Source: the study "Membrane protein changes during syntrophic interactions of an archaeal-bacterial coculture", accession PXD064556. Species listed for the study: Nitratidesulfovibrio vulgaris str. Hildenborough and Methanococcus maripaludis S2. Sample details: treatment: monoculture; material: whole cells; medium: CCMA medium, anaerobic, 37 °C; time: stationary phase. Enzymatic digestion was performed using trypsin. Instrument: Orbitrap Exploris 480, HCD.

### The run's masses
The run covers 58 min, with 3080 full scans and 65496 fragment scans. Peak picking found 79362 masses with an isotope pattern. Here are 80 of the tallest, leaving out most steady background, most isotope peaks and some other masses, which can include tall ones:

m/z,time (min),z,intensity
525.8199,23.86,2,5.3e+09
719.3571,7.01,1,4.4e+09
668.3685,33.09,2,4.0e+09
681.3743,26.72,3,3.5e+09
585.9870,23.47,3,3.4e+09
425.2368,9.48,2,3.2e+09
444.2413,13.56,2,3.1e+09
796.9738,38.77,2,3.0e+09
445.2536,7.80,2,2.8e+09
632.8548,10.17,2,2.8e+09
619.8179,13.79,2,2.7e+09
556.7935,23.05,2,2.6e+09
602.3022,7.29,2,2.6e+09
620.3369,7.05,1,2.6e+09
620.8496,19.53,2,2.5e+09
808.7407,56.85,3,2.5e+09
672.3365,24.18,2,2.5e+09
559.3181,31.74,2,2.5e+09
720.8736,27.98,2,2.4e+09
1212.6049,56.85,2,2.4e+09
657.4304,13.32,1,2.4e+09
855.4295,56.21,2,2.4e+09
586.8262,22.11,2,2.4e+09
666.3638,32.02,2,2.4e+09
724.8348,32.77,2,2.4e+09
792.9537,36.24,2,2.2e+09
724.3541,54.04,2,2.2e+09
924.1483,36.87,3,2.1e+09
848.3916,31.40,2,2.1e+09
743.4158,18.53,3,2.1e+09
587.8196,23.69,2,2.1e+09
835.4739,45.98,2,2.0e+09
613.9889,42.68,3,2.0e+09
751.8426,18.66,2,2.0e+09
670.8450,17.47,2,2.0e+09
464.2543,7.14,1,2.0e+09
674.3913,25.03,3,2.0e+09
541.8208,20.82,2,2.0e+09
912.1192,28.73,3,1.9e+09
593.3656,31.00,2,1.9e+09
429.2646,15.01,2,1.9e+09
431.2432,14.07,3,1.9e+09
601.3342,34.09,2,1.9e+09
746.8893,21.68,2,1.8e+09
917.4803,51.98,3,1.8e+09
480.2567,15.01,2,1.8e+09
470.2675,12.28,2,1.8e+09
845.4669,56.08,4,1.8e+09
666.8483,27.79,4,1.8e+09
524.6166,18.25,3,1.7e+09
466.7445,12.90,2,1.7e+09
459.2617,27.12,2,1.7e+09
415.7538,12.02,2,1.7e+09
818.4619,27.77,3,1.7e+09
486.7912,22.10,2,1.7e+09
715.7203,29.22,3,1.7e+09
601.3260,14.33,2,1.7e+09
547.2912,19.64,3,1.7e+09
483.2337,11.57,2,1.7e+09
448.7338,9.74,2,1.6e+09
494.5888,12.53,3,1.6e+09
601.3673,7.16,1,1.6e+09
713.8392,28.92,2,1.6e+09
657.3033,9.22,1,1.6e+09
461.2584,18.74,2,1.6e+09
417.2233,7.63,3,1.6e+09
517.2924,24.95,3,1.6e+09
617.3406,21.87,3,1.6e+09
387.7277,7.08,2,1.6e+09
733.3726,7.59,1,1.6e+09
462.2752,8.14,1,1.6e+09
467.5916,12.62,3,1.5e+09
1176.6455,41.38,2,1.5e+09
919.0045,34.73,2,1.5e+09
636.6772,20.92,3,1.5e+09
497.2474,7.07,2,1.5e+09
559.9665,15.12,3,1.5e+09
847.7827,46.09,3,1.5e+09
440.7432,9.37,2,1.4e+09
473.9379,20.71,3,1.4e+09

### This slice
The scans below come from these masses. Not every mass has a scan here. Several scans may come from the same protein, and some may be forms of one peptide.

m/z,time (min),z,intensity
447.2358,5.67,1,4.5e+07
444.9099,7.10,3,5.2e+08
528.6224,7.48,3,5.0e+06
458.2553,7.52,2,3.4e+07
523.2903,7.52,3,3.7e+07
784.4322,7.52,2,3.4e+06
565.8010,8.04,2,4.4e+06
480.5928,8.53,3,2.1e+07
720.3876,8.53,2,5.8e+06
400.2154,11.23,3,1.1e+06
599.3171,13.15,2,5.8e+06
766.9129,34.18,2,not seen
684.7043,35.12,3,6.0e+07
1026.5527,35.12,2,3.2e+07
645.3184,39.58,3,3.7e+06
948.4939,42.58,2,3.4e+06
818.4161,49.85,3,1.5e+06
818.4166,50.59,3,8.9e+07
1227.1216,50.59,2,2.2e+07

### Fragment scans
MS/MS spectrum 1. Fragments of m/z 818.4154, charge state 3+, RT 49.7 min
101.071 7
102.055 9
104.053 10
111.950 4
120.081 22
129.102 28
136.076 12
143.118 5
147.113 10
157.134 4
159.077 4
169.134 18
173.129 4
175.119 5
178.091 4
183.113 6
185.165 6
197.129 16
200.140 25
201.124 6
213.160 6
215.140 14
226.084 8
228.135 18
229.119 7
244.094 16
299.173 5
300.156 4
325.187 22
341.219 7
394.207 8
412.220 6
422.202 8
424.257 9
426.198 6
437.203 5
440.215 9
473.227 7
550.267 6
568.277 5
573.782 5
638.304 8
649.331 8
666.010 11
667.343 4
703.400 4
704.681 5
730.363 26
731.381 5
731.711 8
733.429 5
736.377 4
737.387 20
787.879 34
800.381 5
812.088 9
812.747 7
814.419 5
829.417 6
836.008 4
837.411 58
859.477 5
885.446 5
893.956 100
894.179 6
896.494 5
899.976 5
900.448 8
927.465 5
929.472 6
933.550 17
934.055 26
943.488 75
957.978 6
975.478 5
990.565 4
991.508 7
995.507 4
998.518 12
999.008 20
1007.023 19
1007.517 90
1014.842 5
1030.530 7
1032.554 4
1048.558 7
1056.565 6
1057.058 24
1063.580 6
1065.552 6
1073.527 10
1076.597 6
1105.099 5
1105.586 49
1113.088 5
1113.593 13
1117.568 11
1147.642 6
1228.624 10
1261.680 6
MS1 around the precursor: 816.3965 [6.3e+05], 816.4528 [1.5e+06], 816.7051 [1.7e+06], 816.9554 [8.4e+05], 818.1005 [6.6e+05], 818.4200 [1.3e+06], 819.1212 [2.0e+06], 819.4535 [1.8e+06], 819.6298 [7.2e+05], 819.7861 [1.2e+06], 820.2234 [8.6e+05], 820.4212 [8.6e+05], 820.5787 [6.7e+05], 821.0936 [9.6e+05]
Fragment matches: 175.119 y1, 573.782 y10++, 638.304 y11++, 730.363 y13++, 787.879 y14++, 837.411 y15++, 893.956 y16++, 943.488 y17++, 1007.517 y18++, 1057.058 y19++, 1105.586 y20++, 737.387 y20+++, 244.094 b2, 440.215 b4, 568.277 b5, 667.343 b6, 1065.552 b10, 927.465 y8-H2O, 885.446 y16-NH3++, 998.518 y18-H2O++, 999.008 y18-NH3++, 226.084 b2-H2O, 422.202 b4-H2O, 550.267 b5-H2O, 649.331 b6-H2O, 102.055 a1, 412.220 a4, 812.747 parent-NH3+++, 169.134 PV-CO internal, 185.165 VL-CO internal, 197.129 PV internal, 200.140 VQ-CO internal, 213.160 VL internal, 228.135 VQ internal, 300.156 DAL internal, 325.187 PVQ internal, 341.219 QVL internal, 424.257 PVQV internal, 101.071 Q immonium
Best candidate: ENPVQVLVDALENSGPREETTR
Certainty: 99%

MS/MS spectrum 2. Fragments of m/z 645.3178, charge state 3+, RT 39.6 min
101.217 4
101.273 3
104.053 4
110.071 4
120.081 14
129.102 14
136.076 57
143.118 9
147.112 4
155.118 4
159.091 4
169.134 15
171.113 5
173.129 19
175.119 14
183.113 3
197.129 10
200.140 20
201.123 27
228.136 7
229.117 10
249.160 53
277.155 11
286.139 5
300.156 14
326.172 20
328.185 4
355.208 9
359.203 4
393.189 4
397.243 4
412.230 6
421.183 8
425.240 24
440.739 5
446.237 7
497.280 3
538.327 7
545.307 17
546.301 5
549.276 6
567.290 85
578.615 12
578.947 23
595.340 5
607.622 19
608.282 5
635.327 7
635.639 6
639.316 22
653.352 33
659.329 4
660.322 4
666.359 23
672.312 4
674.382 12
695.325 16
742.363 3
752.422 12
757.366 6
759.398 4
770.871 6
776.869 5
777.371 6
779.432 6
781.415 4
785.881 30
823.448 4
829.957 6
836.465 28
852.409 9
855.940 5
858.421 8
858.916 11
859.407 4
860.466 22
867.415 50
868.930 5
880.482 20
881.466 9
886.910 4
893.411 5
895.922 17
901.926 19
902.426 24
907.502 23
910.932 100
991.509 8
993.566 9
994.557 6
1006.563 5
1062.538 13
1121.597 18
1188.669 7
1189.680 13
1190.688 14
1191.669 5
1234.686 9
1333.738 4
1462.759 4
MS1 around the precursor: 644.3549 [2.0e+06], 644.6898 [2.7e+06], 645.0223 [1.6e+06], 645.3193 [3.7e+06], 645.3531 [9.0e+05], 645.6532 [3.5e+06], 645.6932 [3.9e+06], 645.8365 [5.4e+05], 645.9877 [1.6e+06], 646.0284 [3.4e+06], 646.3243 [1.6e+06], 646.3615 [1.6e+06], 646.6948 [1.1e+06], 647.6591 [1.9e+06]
Fragment matches: no ion series assigned
Best candidate: no peptide assigned

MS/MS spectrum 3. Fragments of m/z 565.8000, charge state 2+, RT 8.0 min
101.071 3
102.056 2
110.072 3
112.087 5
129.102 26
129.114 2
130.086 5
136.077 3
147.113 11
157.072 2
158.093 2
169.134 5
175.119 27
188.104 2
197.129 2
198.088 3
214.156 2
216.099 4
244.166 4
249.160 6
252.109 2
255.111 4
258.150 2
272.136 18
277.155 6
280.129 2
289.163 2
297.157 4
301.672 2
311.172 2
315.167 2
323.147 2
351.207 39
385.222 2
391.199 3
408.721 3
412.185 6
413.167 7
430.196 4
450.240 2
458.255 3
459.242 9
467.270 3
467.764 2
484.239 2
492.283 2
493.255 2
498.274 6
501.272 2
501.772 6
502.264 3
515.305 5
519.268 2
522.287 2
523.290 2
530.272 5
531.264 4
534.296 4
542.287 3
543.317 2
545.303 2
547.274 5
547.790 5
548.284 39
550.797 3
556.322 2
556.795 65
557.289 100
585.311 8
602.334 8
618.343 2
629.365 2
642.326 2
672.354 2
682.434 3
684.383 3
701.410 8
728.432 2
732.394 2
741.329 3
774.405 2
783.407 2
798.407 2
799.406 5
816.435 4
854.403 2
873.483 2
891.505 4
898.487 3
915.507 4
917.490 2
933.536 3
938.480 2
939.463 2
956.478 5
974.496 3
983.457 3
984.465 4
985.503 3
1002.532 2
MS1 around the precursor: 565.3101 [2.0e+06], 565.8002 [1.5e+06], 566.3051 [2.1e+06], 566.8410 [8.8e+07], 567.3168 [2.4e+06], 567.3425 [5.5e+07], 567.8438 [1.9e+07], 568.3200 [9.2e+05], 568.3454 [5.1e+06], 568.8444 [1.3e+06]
Fragment matches: 175.119 y1, 515.305 y4, 602.334 y5, 301.672 y5++, 701.410 y6, 351.207 y6++, 816.435 y7, 408.721 y7++, 915.507 y8, 458.255 y8++, 1002.532 y9, 501.772 y9++, 216.099 b2, 315.167 b3, 430.196 b4, 956.478 b9, 158.093 y1-NH3, 498.274 y4-NH3, 585.311 y5-NH3, 684.383 y6-NH3, 799.406 y7-NH3, 898.487 y8-NH3, 985.503 y9-NH3, 493.255 y9-NH3++, 198.088 b2-H2O, 297.157 b3-H2O, 412.185 b4-H2O, 413.167 b4-NH3, 938.480 b9-H2O, 939.463 b9-NH3, 101.071 a1, 188.104 a2, 556.795 parent-H2O++, 557.289 parent-NH3++, 112.087 R-NH3 immonium, 129.114 R immonium
Best candidate: QSVDVSPSRR
Certainty: 99%

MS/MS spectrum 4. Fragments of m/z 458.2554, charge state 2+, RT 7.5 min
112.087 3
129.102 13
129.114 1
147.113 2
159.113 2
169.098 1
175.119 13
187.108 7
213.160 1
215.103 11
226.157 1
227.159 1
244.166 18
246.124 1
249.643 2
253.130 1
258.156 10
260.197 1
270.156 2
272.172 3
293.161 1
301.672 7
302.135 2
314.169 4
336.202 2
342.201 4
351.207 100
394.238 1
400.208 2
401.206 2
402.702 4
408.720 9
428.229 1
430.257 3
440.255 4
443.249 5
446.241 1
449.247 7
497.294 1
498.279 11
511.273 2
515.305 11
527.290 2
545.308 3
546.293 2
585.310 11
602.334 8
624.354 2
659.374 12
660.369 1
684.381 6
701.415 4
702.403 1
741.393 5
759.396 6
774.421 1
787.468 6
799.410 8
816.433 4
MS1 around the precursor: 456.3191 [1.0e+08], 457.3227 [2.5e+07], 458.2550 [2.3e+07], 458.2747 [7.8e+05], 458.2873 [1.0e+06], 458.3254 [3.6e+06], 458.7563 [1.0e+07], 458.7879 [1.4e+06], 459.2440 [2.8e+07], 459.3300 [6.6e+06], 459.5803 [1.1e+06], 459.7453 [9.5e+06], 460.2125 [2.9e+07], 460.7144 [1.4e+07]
Relative to scan 3, the neutral mass is about 215.09 Da lighter. The peaks in common include that scan's y1, y4, y5, y5++, y6, y6++, y7 and y7++. Moved by the same mass: scan 3's b4 to 215.103 (b2 here), b9 to 741.393 (b7 here).
Fragment matches: 175.119 y1, 515.305 y4, 258.156 y4++, 602.334 y5, 301.672 y5++, 701.415 y6, 351.207 y6++, 816.433 y7, 408.720 y7++, 215.103 b2, 314.169 b3, 401.206 b4, 741.393 b7, 497.294 y4-H2O, 498.279 y4-NH3, 249.643 y4-NH3++, 585.310 y5-NH3, 293.161 y5-NH3++, 684.381 y6-NH3, 342.201 y6-H2O++, 799.410 y7-NH3, 400.208 y7-NH3++, 187.108 a2, 449.247 parent-H2O++, 302.135 DVS internal, 428.229 SPSR internal, 112.087 R-NH3 immonium, 129.114 R immonium
Best candidate: VDVSPSRR
Certainty: 98%

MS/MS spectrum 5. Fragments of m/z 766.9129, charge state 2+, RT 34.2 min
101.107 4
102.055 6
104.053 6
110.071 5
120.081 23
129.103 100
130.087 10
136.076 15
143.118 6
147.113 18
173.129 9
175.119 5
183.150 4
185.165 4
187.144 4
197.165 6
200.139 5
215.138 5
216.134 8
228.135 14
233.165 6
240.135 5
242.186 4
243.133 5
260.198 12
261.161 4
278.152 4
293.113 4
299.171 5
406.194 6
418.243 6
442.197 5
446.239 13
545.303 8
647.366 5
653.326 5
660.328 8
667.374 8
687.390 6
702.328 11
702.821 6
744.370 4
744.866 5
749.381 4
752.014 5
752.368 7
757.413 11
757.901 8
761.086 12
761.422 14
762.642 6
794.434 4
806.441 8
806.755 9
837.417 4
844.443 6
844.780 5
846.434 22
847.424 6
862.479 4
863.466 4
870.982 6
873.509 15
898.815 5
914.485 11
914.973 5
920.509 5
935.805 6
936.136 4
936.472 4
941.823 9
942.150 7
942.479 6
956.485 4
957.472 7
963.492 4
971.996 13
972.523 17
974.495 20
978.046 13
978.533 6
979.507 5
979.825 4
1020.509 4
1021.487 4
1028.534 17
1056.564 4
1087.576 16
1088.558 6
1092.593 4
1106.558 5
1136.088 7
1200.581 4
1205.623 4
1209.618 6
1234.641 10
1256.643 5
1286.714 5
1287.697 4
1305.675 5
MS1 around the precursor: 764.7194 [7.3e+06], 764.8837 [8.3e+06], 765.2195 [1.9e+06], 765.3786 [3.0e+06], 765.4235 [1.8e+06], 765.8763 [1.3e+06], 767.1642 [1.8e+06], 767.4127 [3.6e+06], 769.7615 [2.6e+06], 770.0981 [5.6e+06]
Fragment matches: 175.119 y1, 545.303 y5, 660.328 y6, 846.434 y8, 974.495 y9, 1234.641 y11, 1305.675 y12, 228.135 b3, 299.171 b4, 446.239 b5, 687.390 b7, 1087.576 b11, 956.485 y9-H2O, 957.472 y9-NH3, 200.139 a3, 418.243 a5, 757.901 parent-H2O++, 120.081 F immonium
Best candidate: GGIAFLQSVDVSPSR
Certainty: 99%

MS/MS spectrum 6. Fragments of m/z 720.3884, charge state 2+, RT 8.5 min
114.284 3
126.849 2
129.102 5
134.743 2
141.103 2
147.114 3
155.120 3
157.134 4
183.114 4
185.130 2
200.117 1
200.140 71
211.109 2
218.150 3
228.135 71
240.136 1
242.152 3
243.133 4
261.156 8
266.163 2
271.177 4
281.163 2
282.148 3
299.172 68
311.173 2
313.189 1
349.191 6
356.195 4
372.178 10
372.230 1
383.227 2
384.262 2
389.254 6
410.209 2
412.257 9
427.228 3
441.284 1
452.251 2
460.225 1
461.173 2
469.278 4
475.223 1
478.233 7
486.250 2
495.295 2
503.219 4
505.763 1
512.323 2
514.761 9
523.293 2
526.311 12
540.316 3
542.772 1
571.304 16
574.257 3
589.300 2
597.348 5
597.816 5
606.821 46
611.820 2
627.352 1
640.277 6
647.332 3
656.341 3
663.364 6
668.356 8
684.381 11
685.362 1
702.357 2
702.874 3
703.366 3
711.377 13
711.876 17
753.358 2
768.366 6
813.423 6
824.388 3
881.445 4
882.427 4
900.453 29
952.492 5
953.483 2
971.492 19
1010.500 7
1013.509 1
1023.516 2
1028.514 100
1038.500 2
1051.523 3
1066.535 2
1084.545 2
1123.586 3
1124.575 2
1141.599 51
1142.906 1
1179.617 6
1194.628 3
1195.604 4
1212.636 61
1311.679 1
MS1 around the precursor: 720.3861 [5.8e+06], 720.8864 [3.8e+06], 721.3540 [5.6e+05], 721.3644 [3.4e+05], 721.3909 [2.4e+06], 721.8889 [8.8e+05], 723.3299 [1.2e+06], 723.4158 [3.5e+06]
Fragment matches: 147.114 y1, 261.156 y2, 389.254 y3, 526.311 y4, 597.348 y5, 684.381 y6, 813.423 y7, 900.453 y8, 971.492 y9, 486.250 y9++, 1028.514 y10, 514.761 y10++, 1141.599 y11, 571.304 y11++, 1212.636 y12, 606.821 y12++, 663.364 y13++, 228.135 b2, 299.172 b3, 412.257 b4, 469.278 b5, 540.316 b6, 627.352 b7, 1051.523 b11, 1179.617 b12, 647.332 b13++, 129.102 y1-H2O, 372.230 y3-NH3, 953.483 y9-H2O, 1010.500 y10-H2O, 1123.586 y11-H2O, 1124.575 y11-NH3, 1194.628 y12-H2O, 1195.604 y12-NH3, 597.816 y12-H2O++, 211.109 b2-NH3, 281.163 b3-H2O, 282.148 b3-NH3, 452.251 b5-NH3, 523.293 b6-NH3, 200.140 a2, 271.177 a3, 384.262 a4, 441.284 a5, 512.323 a6, 711.377 parent-H2O++, 711.876 parent-NH3++, 157.134 IA-CO internal, 185.130 IA internal, 242.152 ALG internal, 266.163 HK internal, 313.189 ALGA internal
Best candidate: NIALGASESAHKNK
Certainty: 99%

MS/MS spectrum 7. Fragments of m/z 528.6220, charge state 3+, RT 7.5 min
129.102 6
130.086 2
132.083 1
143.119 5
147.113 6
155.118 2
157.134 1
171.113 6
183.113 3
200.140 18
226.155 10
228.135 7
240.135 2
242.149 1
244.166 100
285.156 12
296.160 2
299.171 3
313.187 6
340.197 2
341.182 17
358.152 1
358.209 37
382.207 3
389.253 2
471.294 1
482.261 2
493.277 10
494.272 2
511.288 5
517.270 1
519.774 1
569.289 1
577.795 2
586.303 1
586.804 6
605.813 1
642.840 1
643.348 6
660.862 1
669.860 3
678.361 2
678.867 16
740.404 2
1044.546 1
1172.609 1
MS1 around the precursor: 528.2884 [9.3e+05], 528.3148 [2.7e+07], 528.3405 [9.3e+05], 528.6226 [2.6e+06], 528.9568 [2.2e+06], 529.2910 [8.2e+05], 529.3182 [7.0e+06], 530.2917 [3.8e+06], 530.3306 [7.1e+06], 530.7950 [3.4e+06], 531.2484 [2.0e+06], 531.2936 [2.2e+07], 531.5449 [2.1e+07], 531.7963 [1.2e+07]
Fragment matches: 147.113 y1, 389.253 y3, 1044.546 y9, 1172.609 y11, 586.804 y11++, 643.348 y12++, 678.867 y13++, 228.135 b2, 299.171 b3, 129.102 y1-H2O, 130.086 y1-NH3, 577.795 y11-H2O++, 669.860 y13-H2O++, 200.140 a2, 242.149 ALG internal, 313.187 ALGA internal
Best candidate: NIALGASESAH(+15.99)KNKK
Certainty: 35%

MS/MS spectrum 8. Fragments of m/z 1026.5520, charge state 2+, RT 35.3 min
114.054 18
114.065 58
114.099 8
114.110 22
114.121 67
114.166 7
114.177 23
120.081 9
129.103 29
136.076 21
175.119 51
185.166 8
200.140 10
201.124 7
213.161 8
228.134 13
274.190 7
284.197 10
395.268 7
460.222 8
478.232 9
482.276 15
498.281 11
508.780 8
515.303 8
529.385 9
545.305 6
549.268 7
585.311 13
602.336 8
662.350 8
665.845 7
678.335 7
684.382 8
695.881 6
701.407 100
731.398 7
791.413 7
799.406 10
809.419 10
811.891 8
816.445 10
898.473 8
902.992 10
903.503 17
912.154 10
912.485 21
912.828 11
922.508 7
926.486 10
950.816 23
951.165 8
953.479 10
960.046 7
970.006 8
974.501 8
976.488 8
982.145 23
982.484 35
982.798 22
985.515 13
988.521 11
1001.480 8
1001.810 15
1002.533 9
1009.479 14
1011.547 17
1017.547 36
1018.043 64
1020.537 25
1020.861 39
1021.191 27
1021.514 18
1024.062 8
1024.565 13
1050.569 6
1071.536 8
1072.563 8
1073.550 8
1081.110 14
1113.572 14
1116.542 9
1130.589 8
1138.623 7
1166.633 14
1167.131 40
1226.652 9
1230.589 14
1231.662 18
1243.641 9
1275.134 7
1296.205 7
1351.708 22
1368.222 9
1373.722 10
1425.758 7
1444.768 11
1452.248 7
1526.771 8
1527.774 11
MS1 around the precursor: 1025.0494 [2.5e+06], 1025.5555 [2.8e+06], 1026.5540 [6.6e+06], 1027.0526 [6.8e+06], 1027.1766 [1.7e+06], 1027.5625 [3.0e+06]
Compared with scan 3, this peptide measures about 921.50 Da heavier. The peaks in common include that scan's y1, y4, y5, y6, y7 and y9. Shifted by that mass: that scan's b4 to 1351.708 (b13 here).
Fragment matches: 175.119 y1, 515.303 y4, 602.336 y5, 701.407 y6, 816.445 y7, 1002.533 y9, 1130.589 y10, 695.881 y12++, 731.398 y13++, 926.486 y17++, 970.006 y18++, 201.124 b2, 478.232 b5, 662.350 b7, 809.419 b8, 922.508 b9, 1050.569 b10, 1351.708 b13, 498.281 y4-NH3, 585.311 y5-NH3, 684.382 y6-NH3, 799.406 y7-NH3, 898.473 y8-NH3, 985.515 y9-NH3, 1113.572 y10-NH3, 1226.652 y11-NH3, 1373.722 y12-NH3, 1444.768 y13-NH3, 460.222 b5-H2O, 791.413 b8-H2O, 1017.547 parent-H2O++, 1018.043 parent-NH3++, 228.134 GGI internal, 120.081 F immonium, 136.076 Y immonium
Best candidate: ISYGGIAFLQSVDVSPSRR
Certainty: 99%

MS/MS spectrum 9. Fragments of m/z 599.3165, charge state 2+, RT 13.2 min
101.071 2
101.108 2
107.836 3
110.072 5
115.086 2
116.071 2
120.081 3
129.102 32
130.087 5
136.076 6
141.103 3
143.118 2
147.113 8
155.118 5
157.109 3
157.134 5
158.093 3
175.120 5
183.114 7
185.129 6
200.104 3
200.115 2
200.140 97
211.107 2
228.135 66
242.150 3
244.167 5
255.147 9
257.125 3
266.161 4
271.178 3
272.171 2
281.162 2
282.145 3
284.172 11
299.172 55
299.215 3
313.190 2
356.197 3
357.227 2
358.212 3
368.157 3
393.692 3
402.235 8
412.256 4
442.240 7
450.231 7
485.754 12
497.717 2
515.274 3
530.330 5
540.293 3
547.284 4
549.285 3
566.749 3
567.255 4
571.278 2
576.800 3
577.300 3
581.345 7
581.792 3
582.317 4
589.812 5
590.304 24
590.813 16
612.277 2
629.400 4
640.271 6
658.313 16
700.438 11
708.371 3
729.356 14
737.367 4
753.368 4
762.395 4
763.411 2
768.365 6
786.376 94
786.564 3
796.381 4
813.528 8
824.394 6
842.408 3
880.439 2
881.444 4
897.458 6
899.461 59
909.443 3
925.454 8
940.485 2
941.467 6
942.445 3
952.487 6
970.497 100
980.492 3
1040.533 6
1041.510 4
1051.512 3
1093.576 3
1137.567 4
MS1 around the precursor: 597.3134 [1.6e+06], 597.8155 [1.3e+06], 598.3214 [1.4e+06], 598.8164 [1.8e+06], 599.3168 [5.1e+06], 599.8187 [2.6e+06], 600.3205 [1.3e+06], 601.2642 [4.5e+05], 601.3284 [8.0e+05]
Relative to scan 6, this peptide measures about 242.14 Da lighter. The peaks in common include scan 6's b2, b3, b4, b11 and y1. Moved by the same mass: scan 6's y4 to 284.172 (y2 here), y6 to 442.240 (y4 here), y7 to 571.278 (y5 here), y8 to 658.313 (y6 here), y9 to 729.356 (y7 here).
Fragment matches: 147.113 y1, 284.172 y2, 442.240 y4, 571.278 y5, 658.313 y6, 729.356 y7, 786.376 y8, 393.692 y8++, 899.461 y9, 450.231 y9++, 970.497 y10, 485.754 y10++, 228.135 b2, 299.172 b3, 412.256 b4, 1051.512 b11, 129.102 y1-H2O, 130.087 y1-NH3, 266.161 y2-H2O, 768.365 y8-H2O, 881.444 y9-H2O, 952.487 y10-H2O, 211.107 b2-NH3, 281.162 b3-H2O, 282.145 b3-NH3, 200.140 a2, 271.178 a3, 590.304 parent-H2O++, 157.134 IA-CO internal, 185.129 IA internal, 242.150 ALG internal, 313.190 ALGA internal, 101.108 K immonium, 110.072 H immonium
Best candidate: NIALGASESAHK
Certainty: 99%

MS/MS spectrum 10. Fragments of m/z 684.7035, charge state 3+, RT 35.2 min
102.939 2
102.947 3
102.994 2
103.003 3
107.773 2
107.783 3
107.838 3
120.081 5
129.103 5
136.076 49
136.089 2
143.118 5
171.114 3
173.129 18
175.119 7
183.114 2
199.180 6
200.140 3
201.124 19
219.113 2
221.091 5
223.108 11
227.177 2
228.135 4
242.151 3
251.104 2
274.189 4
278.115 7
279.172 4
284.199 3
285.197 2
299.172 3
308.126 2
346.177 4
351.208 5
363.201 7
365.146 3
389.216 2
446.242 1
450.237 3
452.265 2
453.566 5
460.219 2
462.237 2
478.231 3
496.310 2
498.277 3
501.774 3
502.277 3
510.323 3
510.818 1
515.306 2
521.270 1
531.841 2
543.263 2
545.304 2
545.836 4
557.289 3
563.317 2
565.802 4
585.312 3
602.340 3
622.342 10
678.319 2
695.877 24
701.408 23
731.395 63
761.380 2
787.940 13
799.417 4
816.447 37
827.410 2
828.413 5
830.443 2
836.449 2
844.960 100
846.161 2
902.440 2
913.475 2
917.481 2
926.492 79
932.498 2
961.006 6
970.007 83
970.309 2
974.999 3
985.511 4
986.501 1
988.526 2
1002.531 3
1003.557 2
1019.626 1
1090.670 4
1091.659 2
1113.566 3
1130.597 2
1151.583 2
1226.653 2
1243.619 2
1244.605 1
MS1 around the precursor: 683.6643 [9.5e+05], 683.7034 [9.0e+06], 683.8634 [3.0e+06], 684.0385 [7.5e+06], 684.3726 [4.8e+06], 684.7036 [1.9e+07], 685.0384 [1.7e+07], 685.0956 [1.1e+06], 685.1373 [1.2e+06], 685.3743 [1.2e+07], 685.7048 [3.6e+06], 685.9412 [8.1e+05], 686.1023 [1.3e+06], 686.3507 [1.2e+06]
The same neutral mass as scan 8, in a different charge state and at about the same time. The peaks in common include scan 8's y5, y6, y9, y10, y12++, y13++, y17++ and y18++.
Fragment matches: 175.119 y1, 515.306 y4, 602.340 y5, 701.408 y6, 351.208 y6++, 1002.531 y9, 501.774 y9++, 1130.597 y10, 565.802 y10++, 622.342 y11++, 695.877 y12++, 731.395 y13++, 787.940 y14++, 844.960 y16++, 926.492 y17++, 970.007 y18++, 201.124 b2, 478.231 b5, 498.277 y4-NH3, 585.312 y5-NH3, 799.417 y7-NH3, 985.511 y9-NH3, 1113.566 y10-NH3, 557.289 y10-NH3++, 1226.653 y11-NH3, 836.449 y16-NH3++, 917.481 y17-H2O++, 961.006 y18-H2O++, 183.114 b2-H2O, 346.177 b3-H2O, 460.219 b5-H2O, 173.129 a2, 450.237 a5, 143.118 GI-CO internal, 171.114 GI internal, 219.113 AF internal, 221.091 YG internal, 223.108 SY-CO internal, 228.135 GGI internal, 242.151 LQ internal, 251.104 SY internal, 278.115 YGG internal, 299.172 GGIA internal, 308.126 SYG internal, 365.146 SYGG internal, 389.216 FLQ internal, 120.081 F immonium, 136.076 Y immonium, 502.277 y9++ isotope
Best candidate: ISYGGIAFLQSVDVSPSRR
Certainty: 99%

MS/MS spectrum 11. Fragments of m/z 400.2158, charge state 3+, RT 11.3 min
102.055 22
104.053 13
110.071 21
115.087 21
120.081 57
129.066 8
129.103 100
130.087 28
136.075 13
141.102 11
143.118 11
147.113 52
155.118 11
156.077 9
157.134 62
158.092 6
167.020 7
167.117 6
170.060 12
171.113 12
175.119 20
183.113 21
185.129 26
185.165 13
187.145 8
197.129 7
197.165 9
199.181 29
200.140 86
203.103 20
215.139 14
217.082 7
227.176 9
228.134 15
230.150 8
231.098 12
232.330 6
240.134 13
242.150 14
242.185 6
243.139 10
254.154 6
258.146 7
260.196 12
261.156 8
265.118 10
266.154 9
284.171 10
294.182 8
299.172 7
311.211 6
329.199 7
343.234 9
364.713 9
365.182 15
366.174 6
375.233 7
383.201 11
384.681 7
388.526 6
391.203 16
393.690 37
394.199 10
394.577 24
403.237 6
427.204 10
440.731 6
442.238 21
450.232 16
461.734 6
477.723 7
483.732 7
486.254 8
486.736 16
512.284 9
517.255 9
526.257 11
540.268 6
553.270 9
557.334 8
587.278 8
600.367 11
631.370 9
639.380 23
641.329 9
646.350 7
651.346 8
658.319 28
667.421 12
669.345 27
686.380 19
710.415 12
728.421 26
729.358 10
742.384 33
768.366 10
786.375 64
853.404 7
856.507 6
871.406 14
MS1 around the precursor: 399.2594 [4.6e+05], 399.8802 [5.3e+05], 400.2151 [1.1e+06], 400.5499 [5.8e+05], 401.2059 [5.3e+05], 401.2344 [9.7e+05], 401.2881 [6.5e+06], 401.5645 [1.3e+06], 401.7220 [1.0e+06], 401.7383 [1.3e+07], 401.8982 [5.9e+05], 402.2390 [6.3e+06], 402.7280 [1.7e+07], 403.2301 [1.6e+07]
Fragment matches: 147.113 y1, 284.171 y2, 442.238 y4, 658.319 y6, 729.358 y7, 365.182 y7++, 786.375 y8, 393.690 y8++, 450.232 y9++, 228.134 b2, 299.172 b3, 526.257 b11++, 129.103 y1-H2O, 130.087 y1-NH3, 553.270 y5-H2O, 768.366 y8-H2O, 384.681 y8-H2O++, 517.255 b11-H2O++, 200.140 a2, 394.199 parent-NH3+++, 242.150 ALG internal, 102.055 E immonium, 110.071 H immonium
Best candidate: NIALGASESAHK selected as M+1
Certainty: 99%

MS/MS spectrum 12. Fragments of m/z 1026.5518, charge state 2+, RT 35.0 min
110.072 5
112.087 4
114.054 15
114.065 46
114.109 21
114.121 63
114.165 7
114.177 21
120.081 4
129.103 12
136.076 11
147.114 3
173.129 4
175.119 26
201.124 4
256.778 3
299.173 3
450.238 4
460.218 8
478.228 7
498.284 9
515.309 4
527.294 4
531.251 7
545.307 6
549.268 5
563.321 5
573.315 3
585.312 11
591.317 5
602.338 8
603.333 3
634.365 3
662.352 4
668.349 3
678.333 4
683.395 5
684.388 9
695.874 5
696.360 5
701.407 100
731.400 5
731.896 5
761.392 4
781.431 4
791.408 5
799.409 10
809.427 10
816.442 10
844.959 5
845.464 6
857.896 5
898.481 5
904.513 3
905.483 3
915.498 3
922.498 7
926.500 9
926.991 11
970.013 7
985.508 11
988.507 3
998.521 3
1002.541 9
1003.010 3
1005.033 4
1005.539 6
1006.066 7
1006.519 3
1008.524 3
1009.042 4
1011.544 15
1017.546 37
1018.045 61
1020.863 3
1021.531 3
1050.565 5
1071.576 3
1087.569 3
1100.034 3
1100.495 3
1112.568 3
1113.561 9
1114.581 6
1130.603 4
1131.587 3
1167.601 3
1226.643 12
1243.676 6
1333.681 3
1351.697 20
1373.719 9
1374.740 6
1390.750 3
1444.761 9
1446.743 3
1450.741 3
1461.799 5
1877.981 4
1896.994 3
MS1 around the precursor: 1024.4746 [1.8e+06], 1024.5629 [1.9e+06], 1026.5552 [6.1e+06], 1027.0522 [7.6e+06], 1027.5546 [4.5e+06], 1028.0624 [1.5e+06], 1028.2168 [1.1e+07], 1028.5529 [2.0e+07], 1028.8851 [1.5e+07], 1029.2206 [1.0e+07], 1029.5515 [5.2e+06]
The same neutral mass as scan 10, at another charge and at about the same time. Shared peaks include scan 10's y6, y9, y10, y12++, y13++, y16++, y17++ and y18++.
Fragment matches: 175.119 y1, 515.309 y4, 602.338 y5, 701.407 y6, 816.442 y7, 915.498 y8, 1002.541 y9, 1130.603 y10, 1243.676 y11, 1390.750 y12, 695.874 y12++, 1461.799 y13, 731.400 y13++, 844.959 y16++, 926.500 y17++, 970.013 y18++, 201.124 b2, 478.228 b5, 591.317 b6, 662.352 b7, 809.427 b8, 922.498 b9, 1050.565 b10, 1351.697 b13, 1450.741 b14, 1877.981 b18, 498.284 y4-NH3, 585.312 y5-NH3, 683.395 y6-H2O, 684.388 y6-NH3, 799.409 y7-NH3, 898.481 y8-NH3, 985.508 y9-NH3, 1112.568 y10-H2O, 1113.561 y10-NH3, 1226.643 y11-NH3, 1373.719 y12-NH3, 1444.761 y13-NH3, 460.218 b5-H2O, 791.408 b8-H2O, 1333.681 b13-H2O, 173.129 a2, 450.238 a5, 563.321 a6, 781.431 a8, 1017.546 parent-H2O++, 1018.045 parent-NH3++, 299.173 GGIA internal, 112.087 R-NH3 immonium, 120.081 F immonium, 136.076 Y immonium, 731.896 y13++ isotope, 845.464 y16++ isotope
Best candidate: ISYGGIAFLQSVDVSPSRR
Certainty: 99%

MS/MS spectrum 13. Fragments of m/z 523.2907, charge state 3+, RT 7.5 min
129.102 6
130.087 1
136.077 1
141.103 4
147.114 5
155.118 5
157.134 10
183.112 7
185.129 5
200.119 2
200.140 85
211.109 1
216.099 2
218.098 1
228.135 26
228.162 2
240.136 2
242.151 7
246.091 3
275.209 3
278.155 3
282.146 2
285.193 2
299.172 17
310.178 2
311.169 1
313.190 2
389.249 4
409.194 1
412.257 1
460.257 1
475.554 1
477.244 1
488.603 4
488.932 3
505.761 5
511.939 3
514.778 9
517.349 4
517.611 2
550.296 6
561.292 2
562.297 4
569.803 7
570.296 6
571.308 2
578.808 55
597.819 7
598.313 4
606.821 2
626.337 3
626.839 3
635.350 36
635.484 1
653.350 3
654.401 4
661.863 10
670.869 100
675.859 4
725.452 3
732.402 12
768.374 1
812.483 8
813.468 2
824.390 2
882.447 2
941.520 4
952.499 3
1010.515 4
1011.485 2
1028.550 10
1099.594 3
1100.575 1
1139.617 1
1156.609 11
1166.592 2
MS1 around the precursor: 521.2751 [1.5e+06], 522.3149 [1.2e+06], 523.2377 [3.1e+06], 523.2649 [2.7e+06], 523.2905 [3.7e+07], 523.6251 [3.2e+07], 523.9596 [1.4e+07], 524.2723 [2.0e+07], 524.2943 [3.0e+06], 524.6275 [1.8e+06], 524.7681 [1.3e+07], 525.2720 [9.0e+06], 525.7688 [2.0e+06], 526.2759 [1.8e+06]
Relative to scan 6, this peptide measures about 128.09 Da heavier. The peaks in common include scan 6's b2, b3, b4 and y1. Moved by the same mass: that scan's y2 to 389.249 (y3 here), y3 to 517.349 (y4 here), y4 to 654.401 (y5 here), y5 to 725.452 (y6 here), y6 to 812.483 (y7 here).
Fragment matches: 147.114 y1, 275.209 y2, 389.249 y3, 517.349 y4, 654.401 y5, 725.452 y6, 812.483 y7, 941.520 y8, 1028.550 y9, 514.778 y9++, 1099.594 y10, 550.296 y10++, 1156.609 y11, 578.808 y11++, 635.350 y12++, 670.869 y13++, 228.135 b2, 299.172 b3, 412.257 b4, 129.102 y1-H2O, 130.087 y1-NH3, 569.803 y11-H2O++, 570.296 y11-NH3++, 626.337 y12-H2O++, 626.839 y12-NH3++, 661.863 y13-H2O++, 211.109 b2-NH3, 282.146 b3-NH3, 200.140 a2, 517.611 parent-NH3+++, 157.134 IA-CO internal, 185.129 IA internal, 216.099 GAS internal, 242.151 ALG internal, 313.190 ALGA internal
Best candidate: NIALGASESAHKNKK
Certainty: 99%

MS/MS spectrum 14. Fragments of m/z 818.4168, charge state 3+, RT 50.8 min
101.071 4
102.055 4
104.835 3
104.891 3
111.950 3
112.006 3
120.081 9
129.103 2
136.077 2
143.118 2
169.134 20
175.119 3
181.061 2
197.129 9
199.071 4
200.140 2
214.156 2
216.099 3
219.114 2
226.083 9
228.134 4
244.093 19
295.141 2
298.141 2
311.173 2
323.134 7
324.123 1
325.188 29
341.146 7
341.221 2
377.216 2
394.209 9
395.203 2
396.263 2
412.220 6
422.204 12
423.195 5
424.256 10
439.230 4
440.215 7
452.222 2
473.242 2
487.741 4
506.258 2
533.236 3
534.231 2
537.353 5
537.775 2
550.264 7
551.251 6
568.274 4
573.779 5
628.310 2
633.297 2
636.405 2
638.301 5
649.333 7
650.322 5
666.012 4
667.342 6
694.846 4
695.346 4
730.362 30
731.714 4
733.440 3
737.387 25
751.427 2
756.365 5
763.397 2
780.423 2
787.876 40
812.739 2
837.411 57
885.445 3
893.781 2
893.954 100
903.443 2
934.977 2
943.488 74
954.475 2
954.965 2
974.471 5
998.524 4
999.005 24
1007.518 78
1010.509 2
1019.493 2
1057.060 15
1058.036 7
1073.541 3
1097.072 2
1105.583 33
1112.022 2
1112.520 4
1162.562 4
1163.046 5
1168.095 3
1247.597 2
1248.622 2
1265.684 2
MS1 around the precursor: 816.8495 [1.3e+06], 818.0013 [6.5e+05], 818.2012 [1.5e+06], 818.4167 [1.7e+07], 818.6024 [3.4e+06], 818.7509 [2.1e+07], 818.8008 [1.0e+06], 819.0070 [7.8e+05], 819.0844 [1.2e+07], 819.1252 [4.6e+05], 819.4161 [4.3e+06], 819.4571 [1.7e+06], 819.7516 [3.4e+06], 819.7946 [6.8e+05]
The same precursor as scan 1. Recurring here: that scan's y14++, y15++, y16++, y17++, y18++, y19++, y20++ and y20+++.
Fragment matches: 175.119 y1, 377.216 y3, 506.258 y4, 473.242 y8++, 573.779 y10++, 638.301 y11++, 694.846 y12++, 730.362 y13++, 787.876 y14++, 837.411 y15++, 893.954 y16++, 943.488 y17++, 1007.518 y18++, 1057.060 y19++, 1105.583 y20++, 737.387 y20+++, 244.093 b2, 341.146 b3, 440.215 b4, 568.274 b5, 667.342 b6, 780.423 b7, 885.445 y16-NH3++, 934.977 y17-NH3++, 999.005 y18-NH3++, 1097.072 y20-NH3++, 226.083 b2-H2O, 323.134 b3-H2O, 324.123 b3-NH3, 422.204 b4-H2O, 550.264 b5-H2O, 551.251 b5-NH3, 649.333 b6-H2O, 650.322 b6-NH3, 763.397 b7-NH3, 102.055 a1, 216.099 a2, 412.220 a4, 812.739 parent-NH3+++, 169.134 PV-CO internal, 197.129 PV internal, 200.140 VQ-CO internal, 228.134 VQ internal, 311.173 NPV internal, 325.188 PVQ internal, 341.221 QVL internal, 424.256 PVQV internal, 439.230 NPVQ internal, 636.405 PVQVLV internal, 101.071 Q immonium, 695.346 y12++ isotope
Best candidate: ENPVQVLVDALENSGPREETTR
Certainty: 99%
Apparently also in the isolation window: VRGEGEQFAVVFAAMGITGEESNYFMDEFKKTGALEK/5 at m/z 818.00, with 628.310 b6, 756.365 b7, 974.471 b9, 1073.541 b10, 1265.684 y11

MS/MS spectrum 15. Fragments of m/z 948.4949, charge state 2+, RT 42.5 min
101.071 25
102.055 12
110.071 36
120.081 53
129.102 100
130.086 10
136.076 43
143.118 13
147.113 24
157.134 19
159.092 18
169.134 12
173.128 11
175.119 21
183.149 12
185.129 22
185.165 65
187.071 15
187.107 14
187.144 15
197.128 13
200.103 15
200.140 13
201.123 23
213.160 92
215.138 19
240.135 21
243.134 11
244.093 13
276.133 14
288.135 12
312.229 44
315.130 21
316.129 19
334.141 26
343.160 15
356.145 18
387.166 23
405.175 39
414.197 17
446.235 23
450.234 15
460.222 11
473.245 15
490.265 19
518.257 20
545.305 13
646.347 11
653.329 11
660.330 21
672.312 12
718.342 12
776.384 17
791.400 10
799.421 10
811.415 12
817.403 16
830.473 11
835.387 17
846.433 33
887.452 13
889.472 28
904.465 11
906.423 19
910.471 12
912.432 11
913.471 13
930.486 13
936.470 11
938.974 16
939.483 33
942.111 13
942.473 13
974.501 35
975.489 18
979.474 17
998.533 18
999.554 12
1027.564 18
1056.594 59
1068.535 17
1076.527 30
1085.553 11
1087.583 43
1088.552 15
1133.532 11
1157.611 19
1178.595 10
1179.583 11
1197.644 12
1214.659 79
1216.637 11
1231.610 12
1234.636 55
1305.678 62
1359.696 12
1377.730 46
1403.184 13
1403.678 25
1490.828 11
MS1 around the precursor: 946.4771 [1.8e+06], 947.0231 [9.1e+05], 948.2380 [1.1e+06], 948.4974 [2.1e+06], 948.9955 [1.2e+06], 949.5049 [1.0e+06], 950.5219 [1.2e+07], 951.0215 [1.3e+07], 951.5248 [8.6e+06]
Compared with scan 10, the neutral mass is about 156.11 Da lighter. Recurring here: scan 10's b2 and y1. Shifted by that mass: that scan's y5 to 446.235 (y4 here), y6 to 545.305 (y5 here), y9 to 846.433 (y8 here).
Fragment matches: 175.119 y1, 446.235 y4, 545.305 y5, 660.330 y6, 846.433 y8, 1087.583 y10, 1234.636 y11, 1305.678 y12, 201.123 b2, 1216.637 y11-H2O, 460.222 b5-H2O, 173.128 a2, 939.483 parent-H2O++, 101.071 Q immonium, 120.081 F immonium, 136.076 Y immonium
Best candidate: ISYGGIAFLQSVDVSPSR
Certainty: 90%

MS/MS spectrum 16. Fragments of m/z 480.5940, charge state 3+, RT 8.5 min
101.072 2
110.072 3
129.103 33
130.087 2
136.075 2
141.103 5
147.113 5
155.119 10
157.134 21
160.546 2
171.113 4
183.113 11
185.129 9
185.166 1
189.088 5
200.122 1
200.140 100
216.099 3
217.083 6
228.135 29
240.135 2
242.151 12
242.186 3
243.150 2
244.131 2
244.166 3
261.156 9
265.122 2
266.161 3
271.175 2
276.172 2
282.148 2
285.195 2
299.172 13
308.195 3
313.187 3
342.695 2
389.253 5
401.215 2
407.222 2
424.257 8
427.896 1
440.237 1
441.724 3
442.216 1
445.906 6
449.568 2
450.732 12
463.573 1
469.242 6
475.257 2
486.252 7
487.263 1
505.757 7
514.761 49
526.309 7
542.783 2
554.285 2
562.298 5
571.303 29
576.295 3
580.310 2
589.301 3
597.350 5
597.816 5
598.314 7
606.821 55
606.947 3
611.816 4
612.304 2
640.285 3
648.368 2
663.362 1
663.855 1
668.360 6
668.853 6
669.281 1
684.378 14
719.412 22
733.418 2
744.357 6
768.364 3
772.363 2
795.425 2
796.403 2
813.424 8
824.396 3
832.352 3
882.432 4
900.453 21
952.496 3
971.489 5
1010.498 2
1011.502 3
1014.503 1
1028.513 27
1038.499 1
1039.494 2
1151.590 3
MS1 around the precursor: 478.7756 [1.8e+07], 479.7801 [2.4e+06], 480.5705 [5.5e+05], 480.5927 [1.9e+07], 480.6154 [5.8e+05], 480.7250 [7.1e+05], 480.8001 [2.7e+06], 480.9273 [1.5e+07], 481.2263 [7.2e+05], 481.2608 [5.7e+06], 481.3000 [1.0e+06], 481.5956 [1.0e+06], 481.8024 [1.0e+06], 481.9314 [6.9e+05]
Same neutral mass as scan 6, at another charge and at about the same time. The peaks in common include that scan's y8, y9, y9++, y10, y10++, y11++, y12++ and y13++.
Fragment matches: 147.113 y1, 261.156 y2, 389.253 y3, 526.309 y4, 597.350 y5, 684.378 y6, 342.695 y6++, 813.424 y7, 407.222 y7++, 900.453 y8, 450.732 y8++, 971.489 y9, 486.252 y9++, 1028.513 y10, 514.761 y10++, 571.303 y11++, 606.821 y12++, 663.362 y13++, 228.135 b2, 299.172 b3, 129.103 y1-H2O, 130.087 y1-NH3, 244.131 y2-NH3, 796.403 y7-NH3, 882.432 y8-H2O, 441.724 y8-H2O++, 442.216 y8-NH3++, 1010.498 y10-H2O, 1011.502 y10-NH3, 505.757 y10-H2O++, 562.298 y11-H2O++, 597.816 y12-H2O++, 598.314 y12-NH3++, 282.148 b3-NH3, 200.140 a2, 271.175 a3, 157.134 IA-CO internal, 171.113 LG internal, 185.129 IA internal, 189.088 SE-CO internal, 216.099 GAS internal, 217.083 SE internal, 242.151 ALG internal, 266.161 HK internal, 313.187 ALGA internal, 110.072 H immonium
Best candidate: NIALGASESAHKNK
Certainty: 99%

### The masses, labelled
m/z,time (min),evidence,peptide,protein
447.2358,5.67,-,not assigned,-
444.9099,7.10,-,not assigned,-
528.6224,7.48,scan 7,NIALGASESAH(+15.99)KNKK (only a guess),"rps7, if the peptide is right"
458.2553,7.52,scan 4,VDVSPSRR,rps7
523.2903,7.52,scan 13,NIALGASESAHKNKK,rps7
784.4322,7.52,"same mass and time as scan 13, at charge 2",NIALGASESAHKNKK,rps7
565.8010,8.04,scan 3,QSVDVSPSRR,rps7
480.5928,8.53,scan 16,NIALGASESAHKNK,rps7
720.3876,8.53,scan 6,NIALGASESAHKNK,rps7
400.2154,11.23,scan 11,NIALGASESAHK selected as M+1,rps7
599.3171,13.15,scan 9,NIALGASESAHK,rps7
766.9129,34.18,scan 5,GGIAFLQSVDVSPSR,rps7
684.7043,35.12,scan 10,ISYGGIAFLQSVDVSPSRR,rps7
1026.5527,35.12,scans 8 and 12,ISYGGIAFLQSVDVSPSRR,rps7
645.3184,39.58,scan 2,not assigned,-
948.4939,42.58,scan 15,ISYGGIAFLQSVDVSPSR,rps7
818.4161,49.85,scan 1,ENPVQVLVDALENSGPREETTR,rps7
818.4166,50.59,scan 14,ENPVQVLVDALENSGPREETTR,rps7
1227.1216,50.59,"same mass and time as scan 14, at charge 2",ENPVQVLVDALENSGPREETTR,rps7

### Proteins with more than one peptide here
- Scans 1, 3, 4, 5, 6, 8, 9, 10, 11, 12, 13, 14, 15 and 16: 9 peptides of Small ribosomal subunit protein uS7 (rps7, Q6LXI3). These scans cover residues 89-129 and 136-150 of its 188 residues. Scan 7 may belong here too.